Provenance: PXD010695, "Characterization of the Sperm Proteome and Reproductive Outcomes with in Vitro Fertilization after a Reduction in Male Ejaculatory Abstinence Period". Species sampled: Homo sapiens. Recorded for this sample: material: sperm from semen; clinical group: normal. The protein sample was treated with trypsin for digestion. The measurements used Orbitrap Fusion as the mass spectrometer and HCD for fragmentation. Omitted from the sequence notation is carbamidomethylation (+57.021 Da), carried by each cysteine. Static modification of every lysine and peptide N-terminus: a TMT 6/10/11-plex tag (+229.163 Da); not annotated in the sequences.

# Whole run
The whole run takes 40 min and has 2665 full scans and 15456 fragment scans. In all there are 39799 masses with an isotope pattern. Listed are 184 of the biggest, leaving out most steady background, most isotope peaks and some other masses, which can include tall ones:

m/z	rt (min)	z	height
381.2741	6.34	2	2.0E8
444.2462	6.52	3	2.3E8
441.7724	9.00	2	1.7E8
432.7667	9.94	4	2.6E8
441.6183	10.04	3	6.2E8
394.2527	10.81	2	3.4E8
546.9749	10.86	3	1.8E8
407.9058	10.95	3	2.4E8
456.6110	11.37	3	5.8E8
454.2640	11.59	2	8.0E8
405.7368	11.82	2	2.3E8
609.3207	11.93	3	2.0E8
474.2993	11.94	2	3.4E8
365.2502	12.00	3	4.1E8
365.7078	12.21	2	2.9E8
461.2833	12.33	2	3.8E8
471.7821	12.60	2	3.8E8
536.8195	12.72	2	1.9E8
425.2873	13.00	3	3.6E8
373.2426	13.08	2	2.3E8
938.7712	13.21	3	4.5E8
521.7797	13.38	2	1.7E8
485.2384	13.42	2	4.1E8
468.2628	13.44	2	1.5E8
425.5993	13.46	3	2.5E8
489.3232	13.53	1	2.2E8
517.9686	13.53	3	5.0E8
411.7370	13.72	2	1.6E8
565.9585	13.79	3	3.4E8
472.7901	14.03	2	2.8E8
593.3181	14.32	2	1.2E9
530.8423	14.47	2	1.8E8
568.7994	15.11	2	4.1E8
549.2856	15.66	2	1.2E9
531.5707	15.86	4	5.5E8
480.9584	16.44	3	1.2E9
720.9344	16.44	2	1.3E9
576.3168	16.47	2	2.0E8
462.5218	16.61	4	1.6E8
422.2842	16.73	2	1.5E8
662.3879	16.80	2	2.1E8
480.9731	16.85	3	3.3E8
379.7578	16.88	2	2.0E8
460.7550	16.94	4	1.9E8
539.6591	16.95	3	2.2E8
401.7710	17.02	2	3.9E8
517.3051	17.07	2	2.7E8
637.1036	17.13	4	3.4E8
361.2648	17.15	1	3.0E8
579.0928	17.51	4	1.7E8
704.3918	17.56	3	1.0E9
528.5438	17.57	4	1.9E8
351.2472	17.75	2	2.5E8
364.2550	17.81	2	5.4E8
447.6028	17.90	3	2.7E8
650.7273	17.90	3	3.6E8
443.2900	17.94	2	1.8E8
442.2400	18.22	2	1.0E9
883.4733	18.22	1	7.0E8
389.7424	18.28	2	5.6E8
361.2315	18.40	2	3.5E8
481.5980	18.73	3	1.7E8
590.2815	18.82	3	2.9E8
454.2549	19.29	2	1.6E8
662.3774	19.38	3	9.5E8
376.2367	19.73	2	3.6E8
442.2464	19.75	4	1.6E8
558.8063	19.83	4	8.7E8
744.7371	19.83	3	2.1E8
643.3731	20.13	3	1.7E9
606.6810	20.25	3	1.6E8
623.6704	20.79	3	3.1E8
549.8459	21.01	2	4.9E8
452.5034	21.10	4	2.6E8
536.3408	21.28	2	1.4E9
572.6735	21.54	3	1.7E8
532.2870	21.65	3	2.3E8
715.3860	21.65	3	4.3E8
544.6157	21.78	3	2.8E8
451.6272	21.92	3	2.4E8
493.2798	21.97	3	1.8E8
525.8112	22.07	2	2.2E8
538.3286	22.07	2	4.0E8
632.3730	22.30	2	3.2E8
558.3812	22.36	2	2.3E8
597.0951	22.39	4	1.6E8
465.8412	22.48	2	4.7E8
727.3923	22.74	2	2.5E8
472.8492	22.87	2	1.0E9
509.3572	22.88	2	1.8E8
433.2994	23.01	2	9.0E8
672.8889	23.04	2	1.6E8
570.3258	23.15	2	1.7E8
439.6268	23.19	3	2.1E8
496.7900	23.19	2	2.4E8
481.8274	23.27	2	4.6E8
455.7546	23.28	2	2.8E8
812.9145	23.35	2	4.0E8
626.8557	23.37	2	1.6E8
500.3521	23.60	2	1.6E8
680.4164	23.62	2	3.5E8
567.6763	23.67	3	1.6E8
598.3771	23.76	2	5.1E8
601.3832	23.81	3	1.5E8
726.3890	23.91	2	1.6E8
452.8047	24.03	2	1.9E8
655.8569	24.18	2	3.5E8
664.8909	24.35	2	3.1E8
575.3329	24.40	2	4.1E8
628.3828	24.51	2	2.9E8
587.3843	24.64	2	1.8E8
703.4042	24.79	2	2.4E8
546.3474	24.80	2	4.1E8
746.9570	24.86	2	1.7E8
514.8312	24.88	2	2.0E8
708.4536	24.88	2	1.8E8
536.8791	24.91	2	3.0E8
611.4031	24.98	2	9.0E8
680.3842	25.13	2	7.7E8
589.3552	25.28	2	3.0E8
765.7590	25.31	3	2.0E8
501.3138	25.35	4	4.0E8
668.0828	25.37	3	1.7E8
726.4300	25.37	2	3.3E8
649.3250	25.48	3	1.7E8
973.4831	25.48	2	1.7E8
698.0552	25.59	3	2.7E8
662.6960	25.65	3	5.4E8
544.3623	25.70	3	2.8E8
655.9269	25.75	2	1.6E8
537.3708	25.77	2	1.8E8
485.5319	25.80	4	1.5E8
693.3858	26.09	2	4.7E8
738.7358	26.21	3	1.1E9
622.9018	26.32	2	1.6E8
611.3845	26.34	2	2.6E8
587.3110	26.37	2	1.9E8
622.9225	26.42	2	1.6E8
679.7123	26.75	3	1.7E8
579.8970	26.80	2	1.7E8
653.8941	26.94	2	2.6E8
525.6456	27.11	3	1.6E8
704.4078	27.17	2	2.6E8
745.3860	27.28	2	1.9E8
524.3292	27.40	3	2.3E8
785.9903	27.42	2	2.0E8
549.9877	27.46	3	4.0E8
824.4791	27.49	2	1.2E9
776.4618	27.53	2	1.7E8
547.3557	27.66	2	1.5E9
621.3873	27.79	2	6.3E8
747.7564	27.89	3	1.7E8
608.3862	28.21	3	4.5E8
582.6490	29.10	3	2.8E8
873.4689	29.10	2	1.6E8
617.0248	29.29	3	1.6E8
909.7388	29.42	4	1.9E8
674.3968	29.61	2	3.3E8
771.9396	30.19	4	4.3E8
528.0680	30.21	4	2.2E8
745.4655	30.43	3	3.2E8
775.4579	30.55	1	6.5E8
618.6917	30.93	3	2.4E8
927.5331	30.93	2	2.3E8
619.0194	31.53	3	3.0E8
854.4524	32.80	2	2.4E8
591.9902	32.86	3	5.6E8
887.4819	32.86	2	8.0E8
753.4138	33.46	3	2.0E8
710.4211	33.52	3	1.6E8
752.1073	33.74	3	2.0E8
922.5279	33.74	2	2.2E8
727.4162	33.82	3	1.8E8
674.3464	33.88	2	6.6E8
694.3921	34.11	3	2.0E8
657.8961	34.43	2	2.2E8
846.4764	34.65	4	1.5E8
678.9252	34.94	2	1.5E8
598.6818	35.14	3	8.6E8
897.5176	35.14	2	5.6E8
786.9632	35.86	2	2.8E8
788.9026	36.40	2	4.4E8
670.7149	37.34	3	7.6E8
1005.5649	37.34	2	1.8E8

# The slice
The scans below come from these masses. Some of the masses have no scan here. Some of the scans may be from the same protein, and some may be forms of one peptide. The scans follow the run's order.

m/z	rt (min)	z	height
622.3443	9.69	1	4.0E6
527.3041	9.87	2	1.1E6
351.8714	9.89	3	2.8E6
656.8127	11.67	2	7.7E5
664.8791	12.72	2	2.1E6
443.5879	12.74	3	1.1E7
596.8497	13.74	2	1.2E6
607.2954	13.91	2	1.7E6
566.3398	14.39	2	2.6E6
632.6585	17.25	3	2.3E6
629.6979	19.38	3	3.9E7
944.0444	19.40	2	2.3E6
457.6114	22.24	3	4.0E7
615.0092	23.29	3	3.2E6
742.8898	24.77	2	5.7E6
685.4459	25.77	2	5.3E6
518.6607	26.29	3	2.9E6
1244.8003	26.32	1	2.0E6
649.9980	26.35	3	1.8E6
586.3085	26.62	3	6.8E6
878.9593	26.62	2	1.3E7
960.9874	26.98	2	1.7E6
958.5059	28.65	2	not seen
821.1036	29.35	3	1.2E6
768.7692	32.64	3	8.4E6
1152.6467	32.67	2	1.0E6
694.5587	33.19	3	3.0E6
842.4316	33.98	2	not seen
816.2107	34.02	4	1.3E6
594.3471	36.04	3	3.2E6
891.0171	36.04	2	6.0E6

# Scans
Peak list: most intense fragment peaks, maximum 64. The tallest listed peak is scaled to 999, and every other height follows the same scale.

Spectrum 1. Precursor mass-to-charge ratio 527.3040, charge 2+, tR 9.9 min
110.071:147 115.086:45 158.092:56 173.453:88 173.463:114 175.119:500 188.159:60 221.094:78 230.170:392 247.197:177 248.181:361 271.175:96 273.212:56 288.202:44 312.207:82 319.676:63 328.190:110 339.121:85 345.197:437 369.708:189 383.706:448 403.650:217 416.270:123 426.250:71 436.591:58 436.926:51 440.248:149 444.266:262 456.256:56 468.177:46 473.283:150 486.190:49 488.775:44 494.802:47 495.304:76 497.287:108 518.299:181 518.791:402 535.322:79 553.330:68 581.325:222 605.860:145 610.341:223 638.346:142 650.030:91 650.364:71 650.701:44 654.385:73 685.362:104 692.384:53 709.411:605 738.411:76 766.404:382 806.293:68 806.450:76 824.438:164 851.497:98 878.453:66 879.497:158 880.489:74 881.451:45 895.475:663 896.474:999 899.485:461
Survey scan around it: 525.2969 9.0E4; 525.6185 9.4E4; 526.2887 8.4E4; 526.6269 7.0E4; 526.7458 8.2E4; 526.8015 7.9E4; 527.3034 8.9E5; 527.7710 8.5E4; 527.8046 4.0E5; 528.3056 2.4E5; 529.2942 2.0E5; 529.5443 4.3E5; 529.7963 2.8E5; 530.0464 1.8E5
Ion assignments: 110.071 [imm H] | 158.092 [y1-NH3+] | 175.119 [y1+] | 230.170 [whole tag] | 271.175 [y2-NH3+] | 288.202 [y2+] | 319.676 [b4++] | 345.197 [b1+] | 383.706 [b5++] | 426.250 [b2-H2O+] | 440.248 [b6++] | 444.266 [b2+] | 456.256 [y4-NH3+] | 473.283 [y4+] | 518.299 [prec-H2O++] | 518.791 [prec-NH3++] | 553.330 [a3+] | 581.325 [b3+] | 610.341 [y5+] | 638.346 [b4+] | 692.384 [y6-NH3+] | 709.411 [y6+] | 738.411 [a5+] | 766.404 [b5+]
Hits: {"DVHGQLR": "very strong, 99%"}

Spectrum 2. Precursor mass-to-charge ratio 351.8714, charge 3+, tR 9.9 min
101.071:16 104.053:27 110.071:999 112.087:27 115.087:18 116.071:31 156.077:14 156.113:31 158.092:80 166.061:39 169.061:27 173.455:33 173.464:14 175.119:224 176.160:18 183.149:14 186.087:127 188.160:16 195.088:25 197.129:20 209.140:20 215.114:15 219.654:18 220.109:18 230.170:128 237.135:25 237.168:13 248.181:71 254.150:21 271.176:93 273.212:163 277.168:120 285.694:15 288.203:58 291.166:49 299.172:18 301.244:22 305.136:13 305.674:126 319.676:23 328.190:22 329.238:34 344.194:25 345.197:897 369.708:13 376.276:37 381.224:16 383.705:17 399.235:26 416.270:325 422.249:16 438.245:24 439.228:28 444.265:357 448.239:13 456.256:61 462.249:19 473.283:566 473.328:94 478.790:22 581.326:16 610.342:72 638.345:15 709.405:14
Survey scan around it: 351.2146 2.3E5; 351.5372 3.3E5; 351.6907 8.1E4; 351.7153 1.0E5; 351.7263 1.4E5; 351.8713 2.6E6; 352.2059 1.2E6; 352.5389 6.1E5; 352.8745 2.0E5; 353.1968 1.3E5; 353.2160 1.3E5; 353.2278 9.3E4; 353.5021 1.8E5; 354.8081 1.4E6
Same neutral mass as scan 1, at another charge and at about the same time. The peaks in common include scan 1's b4+, b4++, b5++, y1+, y2+, y4+, y5+ and y6+.
Ion assignments: 101.071 [imm Q] | 110.071 [imm H] | 112.087 [imm R-NH3] | 158.092 [y1-NH3+] | 175.119 [y1+] | 186.087 [int(GQ)] | 195.088 [int(HG)] | 209.140 [int(VH-CO)] | 230.170 [whole tag] | 237.135 [int(VH)] | 271.176 [y2-NH3+] | 288.203 [y2+] | 291.166 [b3++] | 299.172 [int(GQL)] | 305.674 [y5++] | 319.676 [b4++] | 345.197 [b1+] | 383.705 [b5++] | 399.235 [y3-NH3+] | 416.270 [a2+] | 444.265 [b2+] | 456.256 [y4-NH3+] | 473.283 [y4+] | 581.326 [b3+] | 610.342 [y5+] | 638.345 [b4+] | 709.405 [y6+]
Hits: {"DVHGQLR": "very strong, 99%"}

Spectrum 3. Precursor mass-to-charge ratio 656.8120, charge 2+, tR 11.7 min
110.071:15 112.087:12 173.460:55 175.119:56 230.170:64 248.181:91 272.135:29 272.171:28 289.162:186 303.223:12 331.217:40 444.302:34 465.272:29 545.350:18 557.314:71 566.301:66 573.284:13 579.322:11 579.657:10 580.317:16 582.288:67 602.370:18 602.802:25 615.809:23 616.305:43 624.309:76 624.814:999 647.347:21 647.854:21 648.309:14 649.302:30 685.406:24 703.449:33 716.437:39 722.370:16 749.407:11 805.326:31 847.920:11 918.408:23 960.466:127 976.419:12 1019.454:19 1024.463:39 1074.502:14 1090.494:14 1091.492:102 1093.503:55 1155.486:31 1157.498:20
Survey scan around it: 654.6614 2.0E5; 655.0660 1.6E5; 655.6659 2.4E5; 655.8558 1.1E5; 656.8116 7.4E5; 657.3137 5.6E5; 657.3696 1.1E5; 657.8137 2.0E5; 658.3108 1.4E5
Ion assignments: 112.087 [imm R-NH3] | 175.119 [y1+] | 230.170 [whole tag] | 272.135 [y2-NH3+] | 289.162 [y2+] | 303.223 [a1+] | 331.217 [b1+] | 444.302 [b2+] | 545.350 [b3+] | 602.370 [b4+] | 624.814 [prec-CH4SO++] | 685.406 [b5-CH4SO+] | 749.407 [b5+] | 805.326 [y7-CH4SO+] | 918.408 [y8-CH4SO+] | 960.466 [b7-CH4SO+] | 1024.463 [b7+] | 1074.502 [b8-CH4SO+]
Hits: {"TITGM[Oxidation]CN[Deamidated]NR": "very strong, 99%"}

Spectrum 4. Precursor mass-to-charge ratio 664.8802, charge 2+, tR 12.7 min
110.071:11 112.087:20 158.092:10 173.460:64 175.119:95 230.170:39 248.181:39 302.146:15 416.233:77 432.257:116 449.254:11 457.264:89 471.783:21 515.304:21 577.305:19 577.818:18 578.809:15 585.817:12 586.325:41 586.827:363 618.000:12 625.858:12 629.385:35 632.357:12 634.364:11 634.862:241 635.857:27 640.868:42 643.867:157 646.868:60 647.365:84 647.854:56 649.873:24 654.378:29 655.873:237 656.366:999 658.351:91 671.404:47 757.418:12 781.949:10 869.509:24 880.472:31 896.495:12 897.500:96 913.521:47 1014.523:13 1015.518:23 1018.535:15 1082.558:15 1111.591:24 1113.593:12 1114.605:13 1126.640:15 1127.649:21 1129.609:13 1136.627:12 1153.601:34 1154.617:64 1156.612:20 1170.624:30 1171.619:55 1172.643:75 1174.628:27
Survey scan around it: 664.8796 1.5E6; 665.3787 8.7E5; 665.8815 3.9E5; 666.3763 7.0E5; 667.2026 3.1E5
Ion assignments: 112.087 [imm R-NH3] | 158.092 [y1-NH3+] | 175.119 [y1+] | 230.170 [whole tag] | 302.146 [y3-NH3+] | 416.233 [b2+] | 432.257 [y4+] | 449.254 [b6++] | 457.264 [y8++] | 515.304 [b3+] | 577.818 [b9++] | 654.378 [b4-NH3+] | 655.873 [prec-H2O++] | 656.366 [prec-NH3++] | 658.351 [y6+] | 671.404 [b4+] | 869.509 [a6+] | 880.472 [b6-NH3+] | 896.495 [y8-NH3+] | 897.500 [b6+] | 913.521 [y8+] | 1136.627 [b9-H2O+]
Hits: {"GEVRPELGSR": "very strong, 98%"}

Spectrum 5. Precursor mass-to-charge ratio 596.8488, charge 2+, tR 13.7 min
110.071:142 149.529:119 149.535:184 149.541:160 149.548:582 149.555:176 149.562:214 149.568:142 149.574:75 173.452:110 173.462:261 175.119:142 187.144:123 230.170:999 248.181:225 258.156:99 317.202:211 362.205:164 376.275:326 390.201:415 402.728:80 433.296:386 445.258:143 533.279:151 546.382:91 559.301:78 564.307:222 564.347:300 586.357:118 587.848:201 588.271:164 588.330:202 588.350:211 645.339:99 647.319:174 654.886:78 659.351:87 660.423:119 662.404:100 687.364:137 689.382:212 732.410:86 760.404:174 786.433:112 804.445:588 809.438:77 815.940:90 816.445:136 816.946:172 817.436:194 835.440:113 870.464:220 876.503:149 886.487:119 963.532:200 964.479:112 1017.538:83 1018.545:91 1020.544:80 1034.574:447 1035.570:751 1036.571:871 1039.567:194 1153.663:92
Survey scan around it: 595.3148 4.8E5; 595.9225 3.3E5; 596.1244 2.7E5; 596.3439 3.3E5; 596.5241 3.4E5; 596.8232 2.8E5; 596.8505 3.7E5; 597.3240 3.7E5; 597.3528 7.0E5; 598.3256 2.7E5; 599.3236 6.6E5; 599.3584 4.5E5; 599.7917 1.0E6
Ion assignments: 230.170 [whole tag] | 317.202 [b1+] | 376.275 [y1+] | 433.296 [y2+] | 533.279 [b3+] | 546.382 [y3+] | 587.848 [prec-H2O++] | 588.350 [prec-H2O++ isotope] | 647.319 [b4+] | 660.423 [y4+] | 732.410 [a5+] | 760.404 [b5+] | 876.503 [y6+]
Hits: {"SSENIGK": "very strong, 99%"}

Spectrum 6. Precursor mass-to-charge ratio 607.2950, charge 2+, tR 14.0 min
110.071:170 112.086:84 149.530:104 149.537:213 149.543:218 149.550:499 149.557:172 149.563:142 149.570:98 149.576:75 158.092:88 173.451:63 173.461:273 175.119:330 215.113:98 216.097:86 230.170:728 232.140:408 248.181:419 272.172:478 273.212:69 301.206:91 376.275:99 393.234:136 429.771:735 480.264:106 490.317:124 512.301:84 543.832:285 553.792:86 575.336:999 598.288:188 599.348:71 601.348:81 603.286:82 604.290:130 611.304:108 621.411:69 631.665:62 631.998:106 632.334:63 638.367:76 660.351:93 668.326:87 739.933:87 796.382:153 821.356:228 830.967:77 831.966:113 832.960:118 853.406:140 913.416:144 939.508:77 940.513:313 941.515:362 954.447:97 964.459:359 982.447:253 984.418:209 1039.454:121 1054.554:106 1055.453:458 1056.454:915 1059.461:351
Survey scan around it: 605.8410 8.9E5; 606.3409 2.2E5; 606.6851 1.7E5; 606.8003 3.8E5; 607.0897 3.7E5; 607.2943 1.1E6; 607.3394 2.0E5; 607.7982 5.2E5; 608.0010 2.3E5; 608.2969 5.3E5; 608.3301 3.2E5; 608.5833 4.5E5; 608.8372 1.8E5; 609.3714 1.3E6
Ion assignments: 112.086 [imm R-NH3] | 158.092 [y1-NH3+] | 175.119 [y1+] | 215.113 [y2-NH3+] | 230.170 [whole tag] | 232.140 [y2+] | 393.234 [b1+] | 480.264 [b2+] | 598.288 [prec-H2O++] | 603.286 [y6+] | 611.304 [b3+] | 668.326 [b4+] | 796.382 [b5+] | 821.356 [y8+] | 853.406 [b6+] | 954.447 [a7+] | 982.447 [b7+]
Hits: {"YSMGQGEGR": "very strong, 99%"}

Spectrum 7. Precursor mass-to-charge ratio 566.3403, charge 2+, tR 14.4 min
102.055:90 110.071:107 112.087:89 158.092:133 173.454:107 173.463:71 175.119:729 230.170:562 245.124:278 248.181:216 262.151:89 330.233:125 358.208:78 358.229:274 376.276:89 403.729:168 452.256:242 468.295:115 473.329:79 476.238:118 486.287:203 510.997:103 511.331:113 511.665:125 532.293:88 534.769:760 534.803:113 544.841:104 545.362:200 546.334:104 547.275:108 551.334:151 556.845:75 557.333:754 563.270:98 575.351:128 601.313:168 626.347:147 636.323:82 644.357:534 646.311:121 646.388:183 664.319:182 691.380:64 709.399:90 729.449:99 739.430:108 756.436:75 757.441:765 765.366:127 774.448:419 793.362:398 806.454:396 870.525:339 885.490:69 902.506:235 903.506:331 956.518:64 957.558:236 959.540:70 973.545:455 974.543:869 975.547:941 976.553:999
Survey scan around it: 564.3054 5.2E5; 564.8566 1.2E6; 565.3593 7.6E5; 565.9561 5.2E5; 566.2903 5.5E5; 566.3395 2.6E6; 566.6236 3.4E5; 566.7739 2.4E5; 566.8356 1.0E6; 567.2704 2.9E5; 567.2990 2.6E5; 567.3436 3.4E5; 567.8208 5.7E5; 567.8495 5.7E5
Ion assignments: 112.087 [imm R-NH3] | 158.092 [y1-NH3+] | 175.119 [y1+] | 230.170 [whole tag] | 245.124 [y2-NH3+] | 262.151 [y2+] | 330.233 [a1+] | 358.208 [y3-NH3+] | 358.229 [b1+] | 486.287 [b2+] | 575.351 [y5+] | 626.347 [b4-H2O+] | 644.357 [b4+] | 646.388 [y6+] | 729.449 [a5+] | 739.430 [b5-H2O+] | 756.436 [y7-H2O+] | 757.441 [b5+] | 774.448 [y7+] | 870.525 [b6+] | 957.558 [b7+]
Hits: {"QQASIISR": "very strong, 99%"}

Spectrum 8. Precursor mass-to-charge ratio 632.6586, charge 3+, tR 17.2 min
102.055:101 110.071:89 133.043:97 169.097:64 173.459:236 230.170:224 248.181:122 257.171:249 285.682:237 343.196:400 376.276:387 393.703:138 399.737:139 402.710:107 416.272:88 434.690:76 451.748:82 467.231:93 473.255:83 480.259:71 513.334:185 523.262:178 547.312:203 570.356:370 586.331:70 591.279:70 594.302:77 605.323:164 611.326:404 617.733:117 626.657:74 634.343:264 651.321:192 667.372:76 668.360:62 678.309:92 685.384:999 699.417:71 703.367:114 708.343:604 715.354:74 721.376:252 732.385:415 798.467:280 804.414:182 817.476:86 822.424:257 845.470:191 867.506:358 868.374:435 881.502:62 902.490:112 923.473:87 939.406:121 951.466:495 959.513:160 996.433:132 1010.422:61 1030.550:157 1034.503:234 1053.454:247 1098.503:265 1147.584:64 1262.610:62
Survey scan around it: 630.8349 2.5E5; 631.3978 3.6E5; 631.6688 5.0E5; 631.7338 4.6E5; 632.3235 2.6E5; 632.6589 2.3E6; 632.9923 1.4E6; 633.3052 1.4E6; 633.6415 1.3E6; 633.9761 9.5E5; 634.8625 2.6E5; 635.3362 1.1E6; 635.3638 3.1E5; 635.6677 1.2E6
Ion assignments: no ion series assigned
Hits: unknown

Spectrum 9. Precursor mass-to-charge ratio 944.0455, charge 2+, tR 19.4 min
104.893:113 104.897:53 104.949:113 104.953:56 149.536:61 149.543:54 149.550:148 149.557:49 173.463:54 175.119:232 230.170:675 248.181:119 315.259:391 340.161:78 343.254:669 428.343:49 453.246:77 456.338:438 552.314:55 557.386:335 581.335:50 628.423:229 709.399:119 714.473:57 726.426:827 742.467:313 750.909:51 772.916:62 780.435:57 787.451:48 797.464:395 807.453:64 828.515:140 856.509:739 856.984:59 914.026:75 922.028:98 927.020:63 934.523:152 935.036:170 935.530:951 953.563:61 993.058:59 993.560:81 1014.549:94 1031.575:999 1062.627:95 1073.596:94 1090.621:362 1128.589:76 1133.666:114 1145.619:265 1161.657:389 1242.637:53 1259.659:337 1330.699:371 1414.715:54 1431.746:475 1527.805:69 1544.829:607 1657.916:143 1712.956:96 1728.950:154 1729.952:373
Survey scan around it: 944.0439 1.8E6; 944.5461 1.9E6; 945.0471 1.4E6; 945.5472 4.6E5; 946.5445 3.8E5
Ion assignments: 175.119 [y1+] | 230.170 [whole tag] | 315.259 [a1+] | 340.161 [int(PQN)] | 343.254 [b1+] | 428.343 [a2+] | 453.246 [int(PQNI)] | 456.338 [b2+] | 552.314 [int(PQNIV)] | 557.386 [b3+] | 581.335 [b9++] | 628.423 [b4+] | 709.399 [y6-NH3+] | 714.473 [a5+] | 726.426 [y6+] | 742.467 [b5+] | 750.909 [b12++] | 772.916 [y14++] | 780.435 [y7-NH3+] | 797.464 [y7+] | 807.453 [b13++] | 828.515 [a6+] | 856.509 [b6+] | 856.984 [b14++] | 934.523 [y8+] | 935.036 [prec-H2O++] | 935.530 [prec-NH3++] | 953.563 [b7+] | 1014.549 [y9-NH3+] | 1031.575 [y9+] | 1062.627 [a8+] | 1073.596 [b8-NH3+] | 1090.621 [b8+] | 1128.589 [y10-NH3+] | 1133.666 [a9+] | 1145.619 [y10+] | 1161.657 [b9+] | 1242.637 [y11-NH3+] | 1259.659 [y11+] | 1330.699 [y12+] | 1414.715 [y13-NH3+] | 1431.746 [y13+] | 1527.805 [y14-NH3+] | 1544.829 [y14+] | 1712.956 [b14+]
Hits: {"ILTANNPHAPQNIVR": "very strong, 99%"}

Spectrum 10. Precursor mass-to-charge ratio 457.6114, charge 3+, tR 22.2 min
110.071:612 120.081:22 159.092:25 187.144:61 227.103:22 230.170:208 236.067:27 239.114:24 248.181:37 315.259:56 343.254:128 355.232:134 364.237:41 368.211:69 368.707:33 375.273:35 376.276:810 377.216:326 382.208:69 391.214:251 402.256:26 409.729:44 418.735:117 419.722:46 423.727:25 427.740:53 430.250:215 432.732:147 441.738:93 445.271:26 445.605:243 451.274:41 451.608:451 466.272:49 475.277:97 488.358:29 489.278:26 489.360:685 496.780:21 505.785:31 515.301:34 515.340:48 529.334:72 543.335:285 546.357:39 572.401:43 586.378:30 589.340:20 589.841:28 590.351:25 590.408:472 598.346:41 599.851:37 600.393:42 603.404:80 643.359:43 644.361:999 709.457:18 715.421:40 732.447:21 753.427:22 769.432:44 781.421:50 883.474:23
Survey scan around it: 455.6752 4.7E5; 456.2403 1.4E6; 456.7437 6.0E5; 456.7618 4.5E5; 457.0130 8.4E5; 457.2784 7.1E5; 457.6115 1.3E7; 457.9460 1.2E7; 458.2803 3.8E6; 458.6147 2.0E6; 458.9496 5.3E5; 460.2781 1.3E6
Ion assignments: 110.071 [imm H] | 159.092 [imm W] | 230.170 [whole tag] | 239.114 [int(HT)] | 315.259 [a1+] | 343.254 [b1+] | 355.232 [y4-H2O++] | 364.237 [y4++] | 376.276 [y1+] | 382.208 [b4-H2O++] | 391.214 [b4++] | 432.732 [b5-H2O++] | 441.738 [b5++] | 451.608 [prec-H2O+++] | 489.278 [b6-H2O++] | 489.360 [y2+] | 505.785 [y6-H2O++] | 529.334 [b2+] | 572.401 [y3-H2O+] | 590.408 [y3+] | 644.361 [b3+] | 709.457 [y4-H2O+] | 753.427 [a4+] | 781.421 [b4+]
Hits: {"IWDHTIK": "very strong, 99%"}

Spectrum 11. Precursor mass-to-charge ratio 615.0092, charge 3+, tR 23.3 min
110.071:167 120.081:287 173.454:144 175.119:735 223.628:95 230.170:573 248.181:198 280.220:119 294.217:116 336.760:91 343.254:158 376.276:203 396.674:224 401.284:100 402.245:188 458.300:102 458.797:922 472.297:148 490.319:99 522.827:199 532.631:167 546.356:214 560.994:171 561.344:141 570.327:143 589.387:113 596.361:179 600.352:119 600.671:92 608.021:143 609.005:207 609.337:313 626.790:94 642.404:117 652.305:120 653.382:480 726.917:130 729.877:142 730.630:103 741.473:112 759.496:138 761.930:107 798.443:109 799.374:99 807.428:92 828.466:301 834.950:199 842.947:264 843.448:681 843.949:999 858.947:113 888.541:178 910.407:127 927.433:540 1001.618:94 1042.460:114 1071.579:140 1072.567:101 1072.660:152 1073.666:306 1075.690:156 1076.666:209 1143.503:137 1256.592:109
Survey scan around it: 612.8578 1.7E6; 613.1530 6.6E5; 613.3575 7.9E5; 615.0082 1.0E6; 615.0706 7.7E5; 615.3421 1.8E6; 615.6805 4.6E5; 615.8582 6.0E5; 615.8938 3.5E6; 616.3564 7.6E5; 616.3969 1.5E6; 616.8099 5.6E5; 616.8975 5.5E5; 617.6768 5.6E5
Ion assignments: 120.081 [imm F] | 175.119 [y1+] | 230.170 [whole tag] | 294.217 [b1++] | 401.284 [b3++] | 458.797 [b4++] | 522.827 [b5++] | 596.361 [b6++] | 609.005 [prec-H2O+++] | 609.337 [prec-NH3+++] | 652.305 [y5+] | 653.382 [b7++] | 726.917 [b8++] | 799.374 [y6+] | 834.950 [b10++] | 910.407 [y7-NH3+] | 927.433 [y7+] | 1042.460 [y8+] | 1143.503 [y9+] | 1256.592 [y10+]
Hits: {"KLTN[Deamidated]QFNFSER": "very strong, 99%"}

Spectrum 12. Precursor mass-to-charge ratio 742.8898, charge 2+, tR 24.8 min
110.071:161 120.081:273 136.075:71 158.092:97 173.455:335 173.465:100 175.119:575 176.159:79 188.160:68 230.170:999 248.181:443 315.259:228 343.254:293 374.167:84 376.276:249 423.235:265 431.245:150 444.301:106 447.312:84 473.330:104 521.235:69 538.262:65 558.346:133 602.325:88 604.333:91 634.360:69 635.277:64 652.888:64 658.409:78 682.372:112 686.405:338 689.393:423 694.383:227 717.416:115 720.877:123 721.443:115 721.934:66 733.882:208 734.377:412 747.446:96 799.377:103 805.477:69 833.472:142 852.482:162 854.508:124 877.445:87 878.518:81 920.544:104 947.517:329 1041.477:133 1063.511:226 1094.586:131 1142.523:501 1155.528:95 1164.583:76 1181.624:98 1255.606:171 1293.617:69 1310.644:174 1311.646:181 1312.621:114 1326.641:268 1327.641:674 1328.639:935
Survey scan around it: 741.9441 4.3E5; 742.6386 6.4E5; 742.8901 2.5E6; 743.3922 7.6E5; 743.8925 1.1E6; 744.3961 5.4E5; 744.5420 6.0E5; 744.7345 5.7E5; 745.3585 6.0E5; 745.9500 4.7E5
Ion assignments: 120.081 [imm F] | 158.092 [y1-NH3+] | 175.119 [y1+] | 230.170 [whole tag] | 315.259 [a1+] | 343.254 [b1+] | 374.167 [y3-NH3+] | 444.301 [b2+] | 521.235 [y8++] | 538.262 [y4+] | 558.346 [b3+] | 635.277 [y5-NH3+] | 658.409 [a4+] | 686.405 [b4+] | 733.882 [prec-H2O++] | 734.377 [prec-NH3++] | 799.377 [y6+] | 805.477 [a5+] | 833.472 [b5+] | 947.517 [b6+] | 1041.477 [y8+] | 1094.586 [b7+] | 1142.523 [y9+] | 1164.583 [b8-NH3+] | 1181.624 [b8+] | 1293.617 [b9-NH3+] | 1310.644 [b9+] | 1311.646 [b9+ isotope]
Hits: {"LTNQFNFSER": "very strong, 99%"}
Probable second peptide in the scan: TCLICADTFR, charge 2, m/z 743.37; its peaks: 423.235 [y3+] | 604.333 [b3+] | 717.416 [b4+] | 877.445 [b5+] | 1063.511 [b7+] | 1155.528 [y9+]

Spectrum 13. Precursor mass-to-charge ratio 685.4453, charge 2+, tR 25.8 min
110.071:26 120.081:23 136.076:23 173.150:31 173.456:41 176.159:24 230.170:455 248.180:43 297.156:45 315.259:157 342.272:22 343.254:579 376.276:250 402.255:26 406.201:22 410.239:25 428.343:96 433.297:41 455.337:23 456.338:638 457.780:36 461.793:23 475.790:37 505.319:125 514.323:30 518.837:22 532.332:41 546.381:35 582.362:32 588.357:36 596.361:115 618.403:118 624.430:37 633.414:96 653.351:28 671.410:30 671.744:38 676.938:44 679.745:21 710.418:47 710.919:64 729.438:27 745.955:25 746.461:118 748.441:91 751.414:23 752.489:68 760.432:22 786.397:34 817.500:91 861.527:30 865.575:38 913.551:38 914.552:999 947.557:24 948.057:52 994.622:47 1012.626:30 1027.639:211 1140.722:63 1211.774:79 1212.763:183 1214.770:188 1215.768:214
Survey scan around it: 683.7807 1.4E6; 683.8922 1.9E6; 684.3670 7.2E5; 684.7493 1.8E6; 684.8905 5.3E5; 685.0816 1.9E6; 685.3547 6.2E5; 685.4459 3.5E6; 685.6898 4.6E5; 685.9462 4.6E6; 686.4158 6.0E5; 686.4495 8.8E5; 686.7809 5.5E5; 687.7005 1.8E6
Ion assignments: 230.170 [whole tag] | 297.156 [int(PAQ)] | 315.259 [a1+] | 343.254 [b1+] | 376.276 [y1+] | 410.239 [int(LPAQ)] | 428.343 [a2+] | 456.338 [b2+] | 457.780 [y6++] | 505.319 [y2+] | 514.323 [y7++] | 618.403 [y3+] | 624.430 [b4+] | 676.938 [prec-NH3++] | 729.438 [y4-NH3+] | 746.461 [y4+] | 752.489 [b5+] | 817.500 [y5+] | 865.575 [b6+] | 914.552 [y6+] | 994.622 [b7+] | 1027.639 [y7+]
Hits: {"LLPAQIEK": "very strong, 99%"}

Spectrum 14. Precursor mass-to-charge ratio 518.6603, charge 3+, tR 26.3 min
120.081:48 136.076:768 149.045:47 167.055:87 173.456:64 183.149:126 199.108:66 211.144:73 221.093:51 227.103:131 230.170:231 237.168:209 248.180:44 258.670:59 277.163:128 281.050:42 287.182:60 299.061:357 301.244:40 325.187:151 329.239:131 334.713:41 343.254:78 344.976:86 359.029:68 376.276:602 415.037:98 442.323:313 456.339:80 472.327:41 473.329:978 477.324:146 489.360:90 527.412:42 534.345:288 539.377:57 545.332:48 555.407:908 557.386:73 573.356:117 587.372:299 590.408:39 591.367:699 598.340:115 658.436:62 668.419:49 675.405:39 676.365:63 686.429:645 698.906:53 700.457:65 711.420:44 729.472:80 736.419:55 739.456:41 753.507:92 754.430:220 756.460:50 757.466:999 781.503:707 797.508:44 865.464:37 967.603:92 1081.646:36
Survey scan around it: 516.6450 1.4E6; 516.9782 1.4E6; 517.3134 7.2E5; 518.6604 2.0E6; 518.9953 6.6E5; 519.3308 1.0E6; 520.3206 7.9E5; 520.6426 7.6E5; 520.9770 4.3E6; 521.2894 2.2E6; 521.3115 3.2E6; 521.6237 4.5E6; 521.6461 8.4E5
Ion assignments: 230.170 [whole tag] | 334.713 [y5-H2O++] | 343.254 [b1+] | 442.323 [b2+] | 527.412 [a3+] | 555.407 [b3+] | 668.419 [y5-H2O+] | 686.429 [y5+] | 753.507 [b5+]
Hits: {"IVIPTDLERLR": "weak, 55%", "none of these": "weak, 45%"}

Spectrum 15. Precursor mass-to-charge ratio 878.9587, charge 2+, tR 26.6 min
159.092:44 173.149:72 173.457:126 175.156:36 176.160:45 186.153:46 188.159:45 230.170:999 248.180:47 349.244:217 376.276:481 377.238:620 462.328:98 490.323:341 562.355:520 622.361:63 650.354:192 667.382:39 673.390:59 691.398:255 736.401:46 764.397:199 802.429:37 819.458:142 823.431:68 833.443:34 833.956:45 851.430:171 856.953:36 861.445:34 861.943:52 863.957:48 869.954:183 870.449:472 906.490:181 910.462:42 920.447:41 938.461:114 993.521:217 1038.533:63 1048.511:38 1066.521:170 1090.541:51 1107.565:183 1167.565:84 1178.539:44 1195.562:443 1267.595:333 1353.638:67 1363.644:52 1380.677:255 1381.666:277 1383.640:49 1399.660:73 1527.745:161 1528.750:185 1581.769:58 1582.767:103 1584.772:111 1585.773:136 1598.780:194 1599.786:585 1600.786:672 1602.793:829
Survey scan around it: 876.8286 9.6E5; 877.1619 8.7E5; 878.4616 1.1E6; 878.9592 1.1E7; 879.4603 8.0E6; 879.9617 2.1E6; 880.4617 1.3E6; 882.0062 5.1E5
Ion assignments: 159.092 [imm W] | 230.170 [whole tag] | 349.244 [a1+] | 376.276 [y1+] | 377.238 [b1+] | 462.328 [a2+] | 490.323 [b2+] | 562.355 [y2+] | 622.361 [a3+] | 650.354 [b3+] | 673.390 [y3-H2O+] | 691.398 [y3+] | 736.401 [a4+] | 764.397 [b4+] | 802.429 [y4-NH3+] | 819.458 [y4+] | 823.431 [a5+] | 851.430 [b5+] | 869.954 [prec-H2O++] | 870.449 [prec-NH3++] | 906.490 [y5+] | 910.462 [a6+] | 920.447 [b6-H2O+] | 938.461 [b6+] | 993.521 [y6+] | 1048.511 [b7-H2O+] | 1066.521 [b7+] | 1090.541 [y7-NH3+] | 1107.565 [y7+] | 1167.565 [a8+] | 1178.539 [b8-NH3+] | 1195.562 [b8+] | 1267.595 [y8+] | 1380.677 [y9+]
Hits: {"FLCNSSQEWK": "very strong, 99%"}

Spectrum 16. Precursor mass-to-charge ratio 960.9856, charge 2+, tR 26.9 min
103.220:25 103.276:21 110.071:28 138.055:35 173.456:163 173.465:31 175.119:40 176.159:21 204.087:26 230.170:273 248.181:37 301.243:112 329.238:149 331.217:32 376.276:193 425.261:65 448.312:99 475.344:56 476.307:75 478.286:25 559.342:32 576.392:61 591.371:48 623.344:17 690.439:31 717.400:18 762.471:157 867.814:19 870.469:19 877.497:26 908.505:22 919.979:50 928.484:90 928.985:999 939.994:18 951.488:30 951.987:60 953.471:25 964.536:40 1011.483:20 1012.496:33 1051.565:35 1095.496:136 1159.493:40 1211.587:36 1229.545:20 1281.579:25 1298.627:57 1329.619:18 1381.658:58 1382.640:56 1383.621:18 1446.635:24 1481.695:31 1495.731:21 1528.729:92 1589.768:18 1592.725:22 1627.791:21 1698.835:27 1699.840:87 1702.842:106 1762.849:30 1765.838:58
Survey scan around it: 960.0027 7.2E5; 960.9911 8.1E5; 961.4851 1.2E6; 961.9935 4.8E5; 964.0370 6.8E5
Ion assignments: 230.170 [whole tag] | 301.243 [a1+] | 329.238 [b1+] | 376.276 [y1+] | 448.312 [a2+] | 475.344 [y2+] | 476.307 [b2+] | 559.342 [b3-CH4SO+] | 576.392 [y3+] | 623.344 [b3+] | 762.471 [y4+] | 877.497 [y5+] | 928.985 [prec-CH4SO++] | 951.987 [prec-H2O++] | 964.536 [y6+] | 1051.565 [y7+] | 1095.496 [b8-CH4SO+] | 1159.493 [b8+] | 1211.587 [y8+] | 1281.579 [b9-CH4SO+] | 1298.627 [y9+] | 1381.658 [y10-CH4SO+] | 1446.635 [b10+] | 1481.695 [b11-CH4SO+] | 1528.729 [y11-CH4SO+] | 1592.725 [y11+]
Hits: {"VFM[Oxidation]SCSSDWTVK": "very strong, 99%"}

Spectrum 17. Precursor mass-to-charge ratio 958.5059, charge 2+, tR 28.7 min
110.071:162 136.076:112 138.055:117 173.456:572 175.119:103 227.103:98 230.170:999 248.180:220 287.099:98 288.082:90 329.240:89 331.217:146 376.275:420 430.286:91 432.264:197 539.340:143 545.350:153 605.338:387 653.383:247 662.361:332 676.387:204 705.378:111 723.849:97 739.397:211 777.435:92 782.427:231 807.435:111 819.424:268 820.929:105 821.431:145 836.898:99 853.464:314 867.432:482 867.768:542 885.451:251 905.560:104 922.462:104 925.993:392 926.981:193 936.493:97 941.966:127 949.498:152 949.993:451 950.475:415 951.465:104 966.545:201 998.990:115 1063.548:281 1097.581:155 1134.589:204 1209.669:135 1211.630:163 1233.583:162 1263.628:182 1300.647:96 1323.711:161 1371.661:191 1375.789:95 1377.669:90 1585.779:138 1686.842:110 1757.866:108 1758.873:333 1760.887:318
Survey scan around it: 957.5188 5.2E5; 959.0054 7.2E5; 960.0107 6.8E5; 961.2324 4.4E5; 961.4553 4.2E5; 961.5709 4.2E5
Ion assignments: 136.076 [imm Y] | 230.170 [whole tag] | 331.217 [b1+] | 376.275 [y1+] | 432.264 [b2+] | 539.340 [y2+] | 545.350 [b3+] | 653.383 [y3+] | 705.378 [b4+] | 782.427 [y4+] | 819.424 [b5+] | 853.464 [y5+] | 949.498 [prec-H2O++] | 949.993 [prec-NH3++] | 966.545 [y6+] | 1063.548 [b7+] | 1097.581 [y7+] | 1134.589 [b8+] | 1211.630 [y8+] | 1263.628 [b9+] | 1371.661 [y9+] | 1377.669 [b10+] | 1585.779 [y11+]
Hits: {"TTLCNMLAENYK": "very strong, 99%"}

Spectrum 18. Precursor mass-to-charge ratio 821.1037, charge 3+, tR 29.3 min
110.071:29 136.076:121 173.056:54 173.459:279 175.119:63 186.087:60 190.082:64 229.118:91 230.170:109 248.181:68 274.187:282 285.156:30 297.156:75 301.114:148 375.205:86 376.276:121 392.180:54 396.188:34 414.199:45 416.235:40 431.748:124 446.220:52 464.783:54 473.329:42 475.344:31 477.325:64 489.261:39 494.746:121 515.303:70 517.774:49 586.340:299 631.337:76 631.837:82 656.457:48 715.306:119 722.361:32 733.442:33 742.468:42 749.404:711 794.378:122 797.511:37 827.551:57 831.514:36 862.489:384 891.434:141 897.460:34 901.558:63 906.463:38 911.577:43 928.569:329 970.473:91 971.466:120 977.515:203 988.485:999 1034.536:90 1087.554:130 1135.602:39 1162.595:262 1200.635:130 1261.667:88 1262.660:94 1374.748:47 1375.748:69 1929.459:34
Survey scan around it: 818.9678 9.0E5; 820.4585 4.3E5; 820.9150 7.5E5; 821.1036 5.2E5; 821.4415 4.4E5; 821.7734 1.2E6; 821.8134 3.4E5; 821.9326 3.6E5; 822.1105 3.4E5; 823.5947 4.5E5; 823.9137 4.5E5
Ion assignments: 136.076 [imm Y] | 173.056 [int(DG)] | 175.119 [y1+] | 186.087 [int(GQ)] | 229.118 [int(EV)] | 230.170 [whole tag] | 274.187 [y2+] | 285.156 [int(GQV)] | 301.114 [int(DGQ)] | 392.180 [int(YID)] | 414.199 [int(IDGQ)] | 416.235 [b2+] | 446.220 [y8++] | 494.746 [y9++] | 515.303 [b3+] | 586.340 [b4+] | 749.404 [b5+] | 794.378 [y7+] | 862.489 [b6+] | 891.434 [y8+] | 970.473 [y9-H2O+] | 971.466 [y9-NH3+] | 977.515 [b7+] | 988.485 [y9+] | 1034.536 [b8+] | 1087.554 [y10+] | 1162.595 [b9+] | 1200.635 [y11+] | 1261.667 [b10+] | 1262.660 [b10+ isotope] | 1374.748 [b11+] | 1375.748 [b11+ isotope]
Hits: {"GEVAYIDGQVLVPPGYGQDVR": "very strong, 99%"}

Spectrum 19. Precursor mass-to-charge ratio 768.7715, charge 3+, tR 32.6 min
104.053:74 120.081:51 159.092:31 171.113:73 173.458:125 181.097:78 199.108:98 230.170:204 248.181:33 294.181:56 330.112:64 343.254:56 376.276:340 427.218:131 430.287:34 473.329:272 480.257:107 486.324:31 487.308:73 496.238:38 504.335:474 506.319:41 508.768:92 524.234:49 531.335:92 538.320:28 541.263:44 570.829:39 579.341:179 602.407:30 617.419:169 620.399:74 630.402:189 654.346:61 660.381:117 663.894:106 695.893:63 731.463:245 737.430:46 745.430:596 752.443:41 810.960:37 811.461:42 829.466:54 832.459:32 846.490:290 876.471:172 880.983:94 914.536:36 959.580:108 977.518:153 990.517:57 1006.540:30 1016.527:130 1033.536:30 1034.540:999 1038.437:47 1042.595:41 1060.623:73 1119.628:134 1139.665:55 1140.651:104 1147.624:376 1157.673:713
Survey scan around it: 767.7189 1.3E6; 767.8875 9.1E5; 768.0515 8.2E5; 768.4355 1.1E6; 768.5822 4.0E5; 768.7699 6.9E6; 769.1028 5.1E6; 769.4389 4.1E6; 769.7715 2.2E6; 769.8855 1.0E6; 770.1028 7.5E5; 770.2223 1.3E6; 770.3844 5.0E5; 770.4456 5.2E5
Ion assignments: 104.053 [imm M] | 171.113 [int(GI)] | 181.097 [int(PT-H2O)] | 199.108 [int(PT)] | 230.170 [whole tag] | 343.254 [b1+] | 376.276 [y1+] | 427.218 [int(PTLD)] | 430.287 [b2+] | 486.324 [y2-H2O+] | 487.308 [y2-NH3+] | 504.335 [y2+] | 531.335 [b3+] | 541.263 [int(PTLDN)] | 570.829 [y8-NH3++] | 579.341 [y8++] | 602.407 [a4+] | 617.419 [y3+] | 630.402 [b4+] | 654.346 [int(PTLDNL)] | 731.463 [y4+] | 745.430 [b5+] | 829.466 [y5-NH3+] | 846.490 [y5+] | 876.471 [b6+] | 959.580 [y6+] | 977.518 [b7+] | 1006.540 [a8+] | 1016.527 [b8-H2O+] | 1034.540 [b8+] | 1060.623 [y7+] | 1119.628 [a9+] | 1139.665 [y8-H2O+] | 1140.651 [y8-NH3+] | 1147.624 [b9+] | 1157.673 [y8+]
Hits: {"LSTVDMTGIPTLDNLQK": "very strong, 99%"}

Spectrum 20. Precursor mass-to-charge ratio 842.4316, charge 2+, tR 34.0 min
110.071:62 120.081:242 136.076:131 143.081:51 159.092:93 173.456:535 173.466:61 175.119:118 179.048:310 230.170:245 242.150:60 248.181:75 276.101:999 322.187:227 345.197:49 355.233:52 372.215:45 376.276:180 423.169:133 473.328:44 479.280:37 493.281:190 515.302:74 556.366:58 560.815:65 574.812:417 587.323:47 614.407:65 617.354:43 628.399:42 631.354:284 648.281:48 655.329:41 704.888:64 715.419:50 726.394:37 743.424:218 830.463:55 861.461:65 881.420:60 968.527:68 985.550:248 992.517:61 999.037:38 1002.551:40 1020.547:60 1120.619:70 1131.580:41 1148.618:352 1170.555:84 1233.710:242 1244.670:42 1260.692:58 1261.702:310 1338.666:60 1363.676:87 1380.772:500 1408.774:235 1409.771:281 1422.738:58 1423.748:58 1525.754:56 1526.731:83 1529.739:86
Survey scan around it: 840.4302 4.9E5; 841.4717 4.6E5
Ion assignments: 120.081 [imm F] | 136.076 [imm Y] | 179.048 [y1+] | 230.170 [whole tag] | 276.101 [y2+] | 423.169 [y3+] | 493.281 [b6++] | 574.812 [b7++] | 628.399 [b3+] | 631.354 [b8++] | 704.888 [b9++] | 726.394 [b4-NH3+] | 743.424 [b4+] | 968.527 [b6-NH3+] | 985.550 [b6+] | 1120.619 [a7+] | 1131.580 [b7-NH3+] | 1148.618 [b7+] | 1233.710 [a8+] | 1244.670 [b8-NH3+] | 1261.702 [b8+] | 1380.772 [a9+] | 1408.774 [b9+] | 1409.771 [b9+ isotope]
Hits: {"RLEDLEYLFPC": "very strong, 99%"}

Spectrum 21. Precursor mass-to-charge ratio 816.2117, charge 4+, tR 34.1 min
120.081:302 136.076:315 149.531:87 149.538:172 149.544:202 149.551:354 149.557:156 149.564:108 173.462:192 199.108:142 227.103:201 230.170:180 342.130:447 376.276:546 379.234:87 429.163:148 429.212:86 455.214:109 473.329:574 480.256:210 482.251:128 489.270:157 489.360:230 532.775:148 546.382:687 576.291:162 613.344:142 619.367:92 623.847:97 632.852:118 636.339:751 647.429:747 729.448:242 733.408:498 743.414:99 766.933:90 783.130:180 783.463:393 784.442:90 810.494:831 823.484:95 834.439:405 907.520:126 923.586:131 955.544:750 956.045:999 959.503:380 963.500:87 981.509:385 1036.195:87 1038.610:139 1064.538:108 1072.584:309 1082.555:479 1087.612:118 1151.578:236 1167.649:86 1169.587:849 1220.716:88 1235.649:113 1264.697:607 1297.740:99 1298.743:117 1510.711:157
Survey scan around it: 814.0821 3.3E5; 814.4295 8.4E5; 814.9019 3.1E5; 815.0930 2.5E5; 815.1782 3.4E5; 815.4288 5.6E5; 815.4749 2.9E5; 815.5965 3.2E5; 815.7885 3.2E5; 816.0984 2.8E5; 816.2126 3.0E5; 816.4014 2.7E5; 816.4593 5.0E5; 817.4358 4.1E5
Ion assignments: 120.081 [imm F] | 136.076 [imm Y] | 230.170 [whole tag] | 376.276 [y1+] | 473.329 [y2+] | 619.367 [b3+] | 733.408 [b4+] | 959.503 [b6+] | 1072.584 [b7+] | 1235.649 [b8+]
Hits: {"FLENPELYVPPLAPHPLPSADM[Oxidation]IPK picked at isotope +2": "weak, 50%", "FLENPELYVPP[Oxidation]LAPHPLPSADMIPK picked at isotope +2": "very weak, 10%", "FLENPELYVPPLAP[Oxidation]HPLPSADMIPK picked at isotope +2": "very weak, 10%", "FLENPELYVP[Oxidation]PLAPHPLPSADMIPK picked at isotope +2": "very weak, 10%", "none of these": "very weak, 20%"}
Positional isomers that this scan does not fully resolve.

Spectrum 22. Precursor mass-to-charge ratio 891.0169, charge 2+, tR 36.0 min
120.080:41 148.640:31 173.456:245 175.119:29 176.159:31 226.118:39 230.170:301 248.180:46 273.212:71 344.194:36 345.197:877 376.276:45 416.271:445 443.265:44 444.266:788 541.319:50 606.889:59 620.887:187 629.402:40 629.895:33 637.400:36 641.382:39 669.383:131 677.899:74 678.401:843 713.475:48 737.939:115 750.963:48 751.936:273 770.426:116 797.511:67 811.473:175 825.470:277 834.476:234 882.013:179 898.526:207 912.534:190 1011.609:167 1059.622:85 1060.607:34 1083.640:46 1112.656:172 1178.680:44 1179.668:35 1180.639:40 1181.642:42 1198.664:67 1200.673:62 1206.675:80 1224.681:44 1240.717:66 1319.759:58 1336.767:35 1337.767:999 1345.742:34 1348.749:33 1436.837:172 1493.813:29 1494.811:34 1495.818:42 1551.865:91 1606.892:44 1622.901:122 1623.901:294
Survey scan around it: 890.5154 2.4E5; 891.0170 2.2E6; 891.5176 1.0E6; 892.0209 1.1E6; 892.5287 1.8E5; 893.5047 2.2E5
Ion assignments: 120.080 [imm F] | 226.118 [int(PQ)] | 230.170 [whole tag] | 345.197 [b1+] | 416.271 [a2+] | 444.266 [b2+] | 541.319 [b3+] | 620.887 [b7++] | 641.382 [a4+] | 669.383 [b4+] | 678.401 [b8++] | 751.936 [b9++] | 770.426 [b5+] | 797.511 [int(PQTLK)] | 825.470 [b10++] | 882.013 [prec-H2O++] | 898.526 [y5+] | 912.534 [int(PQTLKD)] | 1011.609 [y6+] | 1112.656 [y7+] | 1240.717 [y8+] | 1319.759 [y9-H2O+] | 1337.767 [y9+] | 1436.837 [y10+]
Hits: {"DVPQTLKDFFL": "very strong, 99%"}

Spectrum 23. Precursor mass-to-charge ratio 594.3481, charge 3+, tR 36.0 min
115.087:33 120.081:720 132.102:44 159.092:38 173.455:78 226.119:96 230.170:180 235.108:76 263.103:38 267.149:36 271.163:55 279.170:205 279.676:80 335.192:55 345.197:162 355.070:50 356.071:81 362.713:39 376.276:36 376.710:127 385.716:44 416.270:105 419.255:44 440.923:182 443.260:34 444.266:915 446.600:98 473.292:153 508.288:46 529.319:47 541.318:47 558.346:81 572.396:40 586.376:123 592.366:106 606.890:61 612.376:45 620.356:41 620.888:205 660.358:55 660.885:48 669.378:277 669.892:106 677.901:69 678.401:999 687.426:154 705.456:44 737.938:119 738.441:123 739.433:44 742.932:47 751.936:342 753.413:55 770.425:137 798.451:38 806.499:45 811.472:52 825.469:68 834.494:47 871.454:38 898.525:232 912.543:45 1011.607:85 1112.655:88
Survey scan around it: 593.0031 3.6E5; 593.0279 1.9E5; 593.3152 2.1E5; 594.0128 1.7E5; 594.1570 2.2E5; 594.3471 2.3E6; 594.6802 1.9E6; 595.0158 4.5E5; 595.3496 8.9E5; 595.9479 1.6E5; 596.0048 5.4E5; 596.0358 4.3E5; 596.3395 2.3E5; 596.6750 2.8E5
Same neutral mass as scan 22, in a different charge state and at about the same time. Shared peaks include that scan's b5+, b7++, b8++, b9++, b10++, y5+, y6+ and y7+.
Ion assignments: 120.081 [imm F] | 132.102 [y1+] | 226.119 [int(PQ)] | 230.170 [whole tag] | 235.108 [int(DF-CO)] | 263.103 [int(DF)] | 279.170 [y2+] | 345.197 [b1+] | 416.270 [a2+] | 444.266 [b2+] | 473.292 [int(KD)] | 541.318 [b3+] | 572.396 [int(TLK)] | 586.376 [int(LKD)] | 612.376 [b7-NH3++] | 620.356 [int(KDF)] | 620.888 [b7++] | 669.378 [b4+] | 669.892 [b8-NH3++] | 678.401 [b8++] | 687.426 [int(TLKD)] | 742.932 [b9-H2O++] | 751.936 [b9++] | 770.425 [b5+] | 825.469 [b10++] | 898.525 [y5+] | 1011.607 [y6+] | 1112.655 [y7+]
Hits: {"DVPQTLKDFFL": "very strong, 99%"}

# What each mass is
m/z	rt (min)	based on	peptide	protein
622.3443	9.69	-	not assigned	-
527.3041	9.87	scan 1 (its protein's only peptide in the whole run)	DVHGQLR	ELP6 (rests on one peptide)
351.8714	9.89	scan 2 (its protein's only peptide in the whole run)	DVHGQLR	ELP6 (rests on one peptide)
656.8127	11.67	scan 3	TITGM[Oxidation]CN[Deamidated]NR	MPO
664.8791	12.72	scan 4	GEVRPELGSR	CAD
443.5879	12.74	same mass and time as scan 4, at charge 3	GEVRPELGSR	CAD
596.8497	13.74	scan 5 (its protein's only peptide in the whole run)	SSENIGK	TEX11 (rests on one peptide)
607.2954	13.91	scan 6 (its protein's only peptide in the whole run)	YSMGQGEGR	ANO1 (rests on one peptide)
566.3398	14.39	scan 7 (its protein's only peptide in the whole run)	QQASIISR	IFT81 (rests on one peptide)
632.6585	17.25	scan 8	not assigned	-
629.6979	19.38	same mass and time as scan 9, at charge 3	ILTANNPHAPQNIVR	DNAI1
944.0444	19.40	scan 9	ILTANNPHAPQNIVR	DNAI1
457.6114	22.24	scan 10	IWDHTIK	DNAI1
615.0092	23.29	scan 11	KLTN[Deamidated]QFNFSER	DNAI1
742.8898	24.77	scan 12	LTNQFNFSER	DNAI1
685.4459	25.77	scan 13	LLPAQIEK	AK9
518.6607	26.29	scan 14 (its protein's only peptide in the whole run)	IVIPTDLERLR (uncertain)	STX17, if the peptide is right (rests on one peptide)
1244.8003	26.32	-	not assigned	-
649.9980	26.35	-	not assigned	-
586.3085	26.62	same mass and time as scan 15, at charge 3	FLCNSSQEWK	PTPMT1
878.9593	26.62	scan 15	FLCNSSQEWK	PTPMT1
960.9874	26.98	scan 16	VFM[Oxidation]SCSSDWTVK	DNAI1
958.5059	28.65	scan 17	TTLCNMLAENYK	AK9
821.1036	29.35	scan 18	GEVAYIDGQVLVPPGYGQDVR	CAD
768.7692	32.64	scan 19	LSTVDMTGIPTLDNLQK	PTPMT1
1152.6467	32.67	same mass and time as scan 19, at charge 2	LSTVDMTGIPTLDNLQK	PTPMT1
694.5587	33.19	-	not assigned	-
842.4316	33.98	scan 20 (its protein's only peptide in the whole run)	RLEDLEYLFPC	FNDC8 (rests on one peptide)
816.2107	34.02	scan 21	FLENPELYVPPLAPHPLPSADM[Oxidation]IPK picked at isotope +2 (uncertain)	AK9, if the peptide is right
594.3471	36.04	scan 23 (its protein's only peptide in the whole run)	DVPQTLKDFFL	TBC1D21 (rests on one peptide)
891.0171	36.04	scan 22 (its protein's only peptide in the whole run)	DVPQTLKDFFL	TBC1D21 (rests on one peptide)

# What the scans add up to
- Scans 4 and 18: 2 peptides of Multifunctional protein CAD (CAD, P27708). These scans cover residues 1658-1667 and 1790-1810 of its 2225 residues.
- Scans 9, 10, 11, 12 and 16: 5 peptides of Dynein axonemal intermediate chain 1 (DNAI1, Q9UI46). These scans cover residues 69-83, 187-197 and 555-573 of its 699 residues.
- Scans 13 and 17: 2 peptides of Adenylate kinase 9 (AK9, Q5TCS8). These scans cover residues 405-416 and 1160-1167 of its 1911 residues. Scan 21 may belong here too.
- Scans 15 and 19: 2 peptides of Phosphatidylglycerophosphatase and protein-tyrosine phosphatase 1 (PTPMT1, Q8WUK0). These scans cover residues 79-88 and 97-113 of its 201 residues.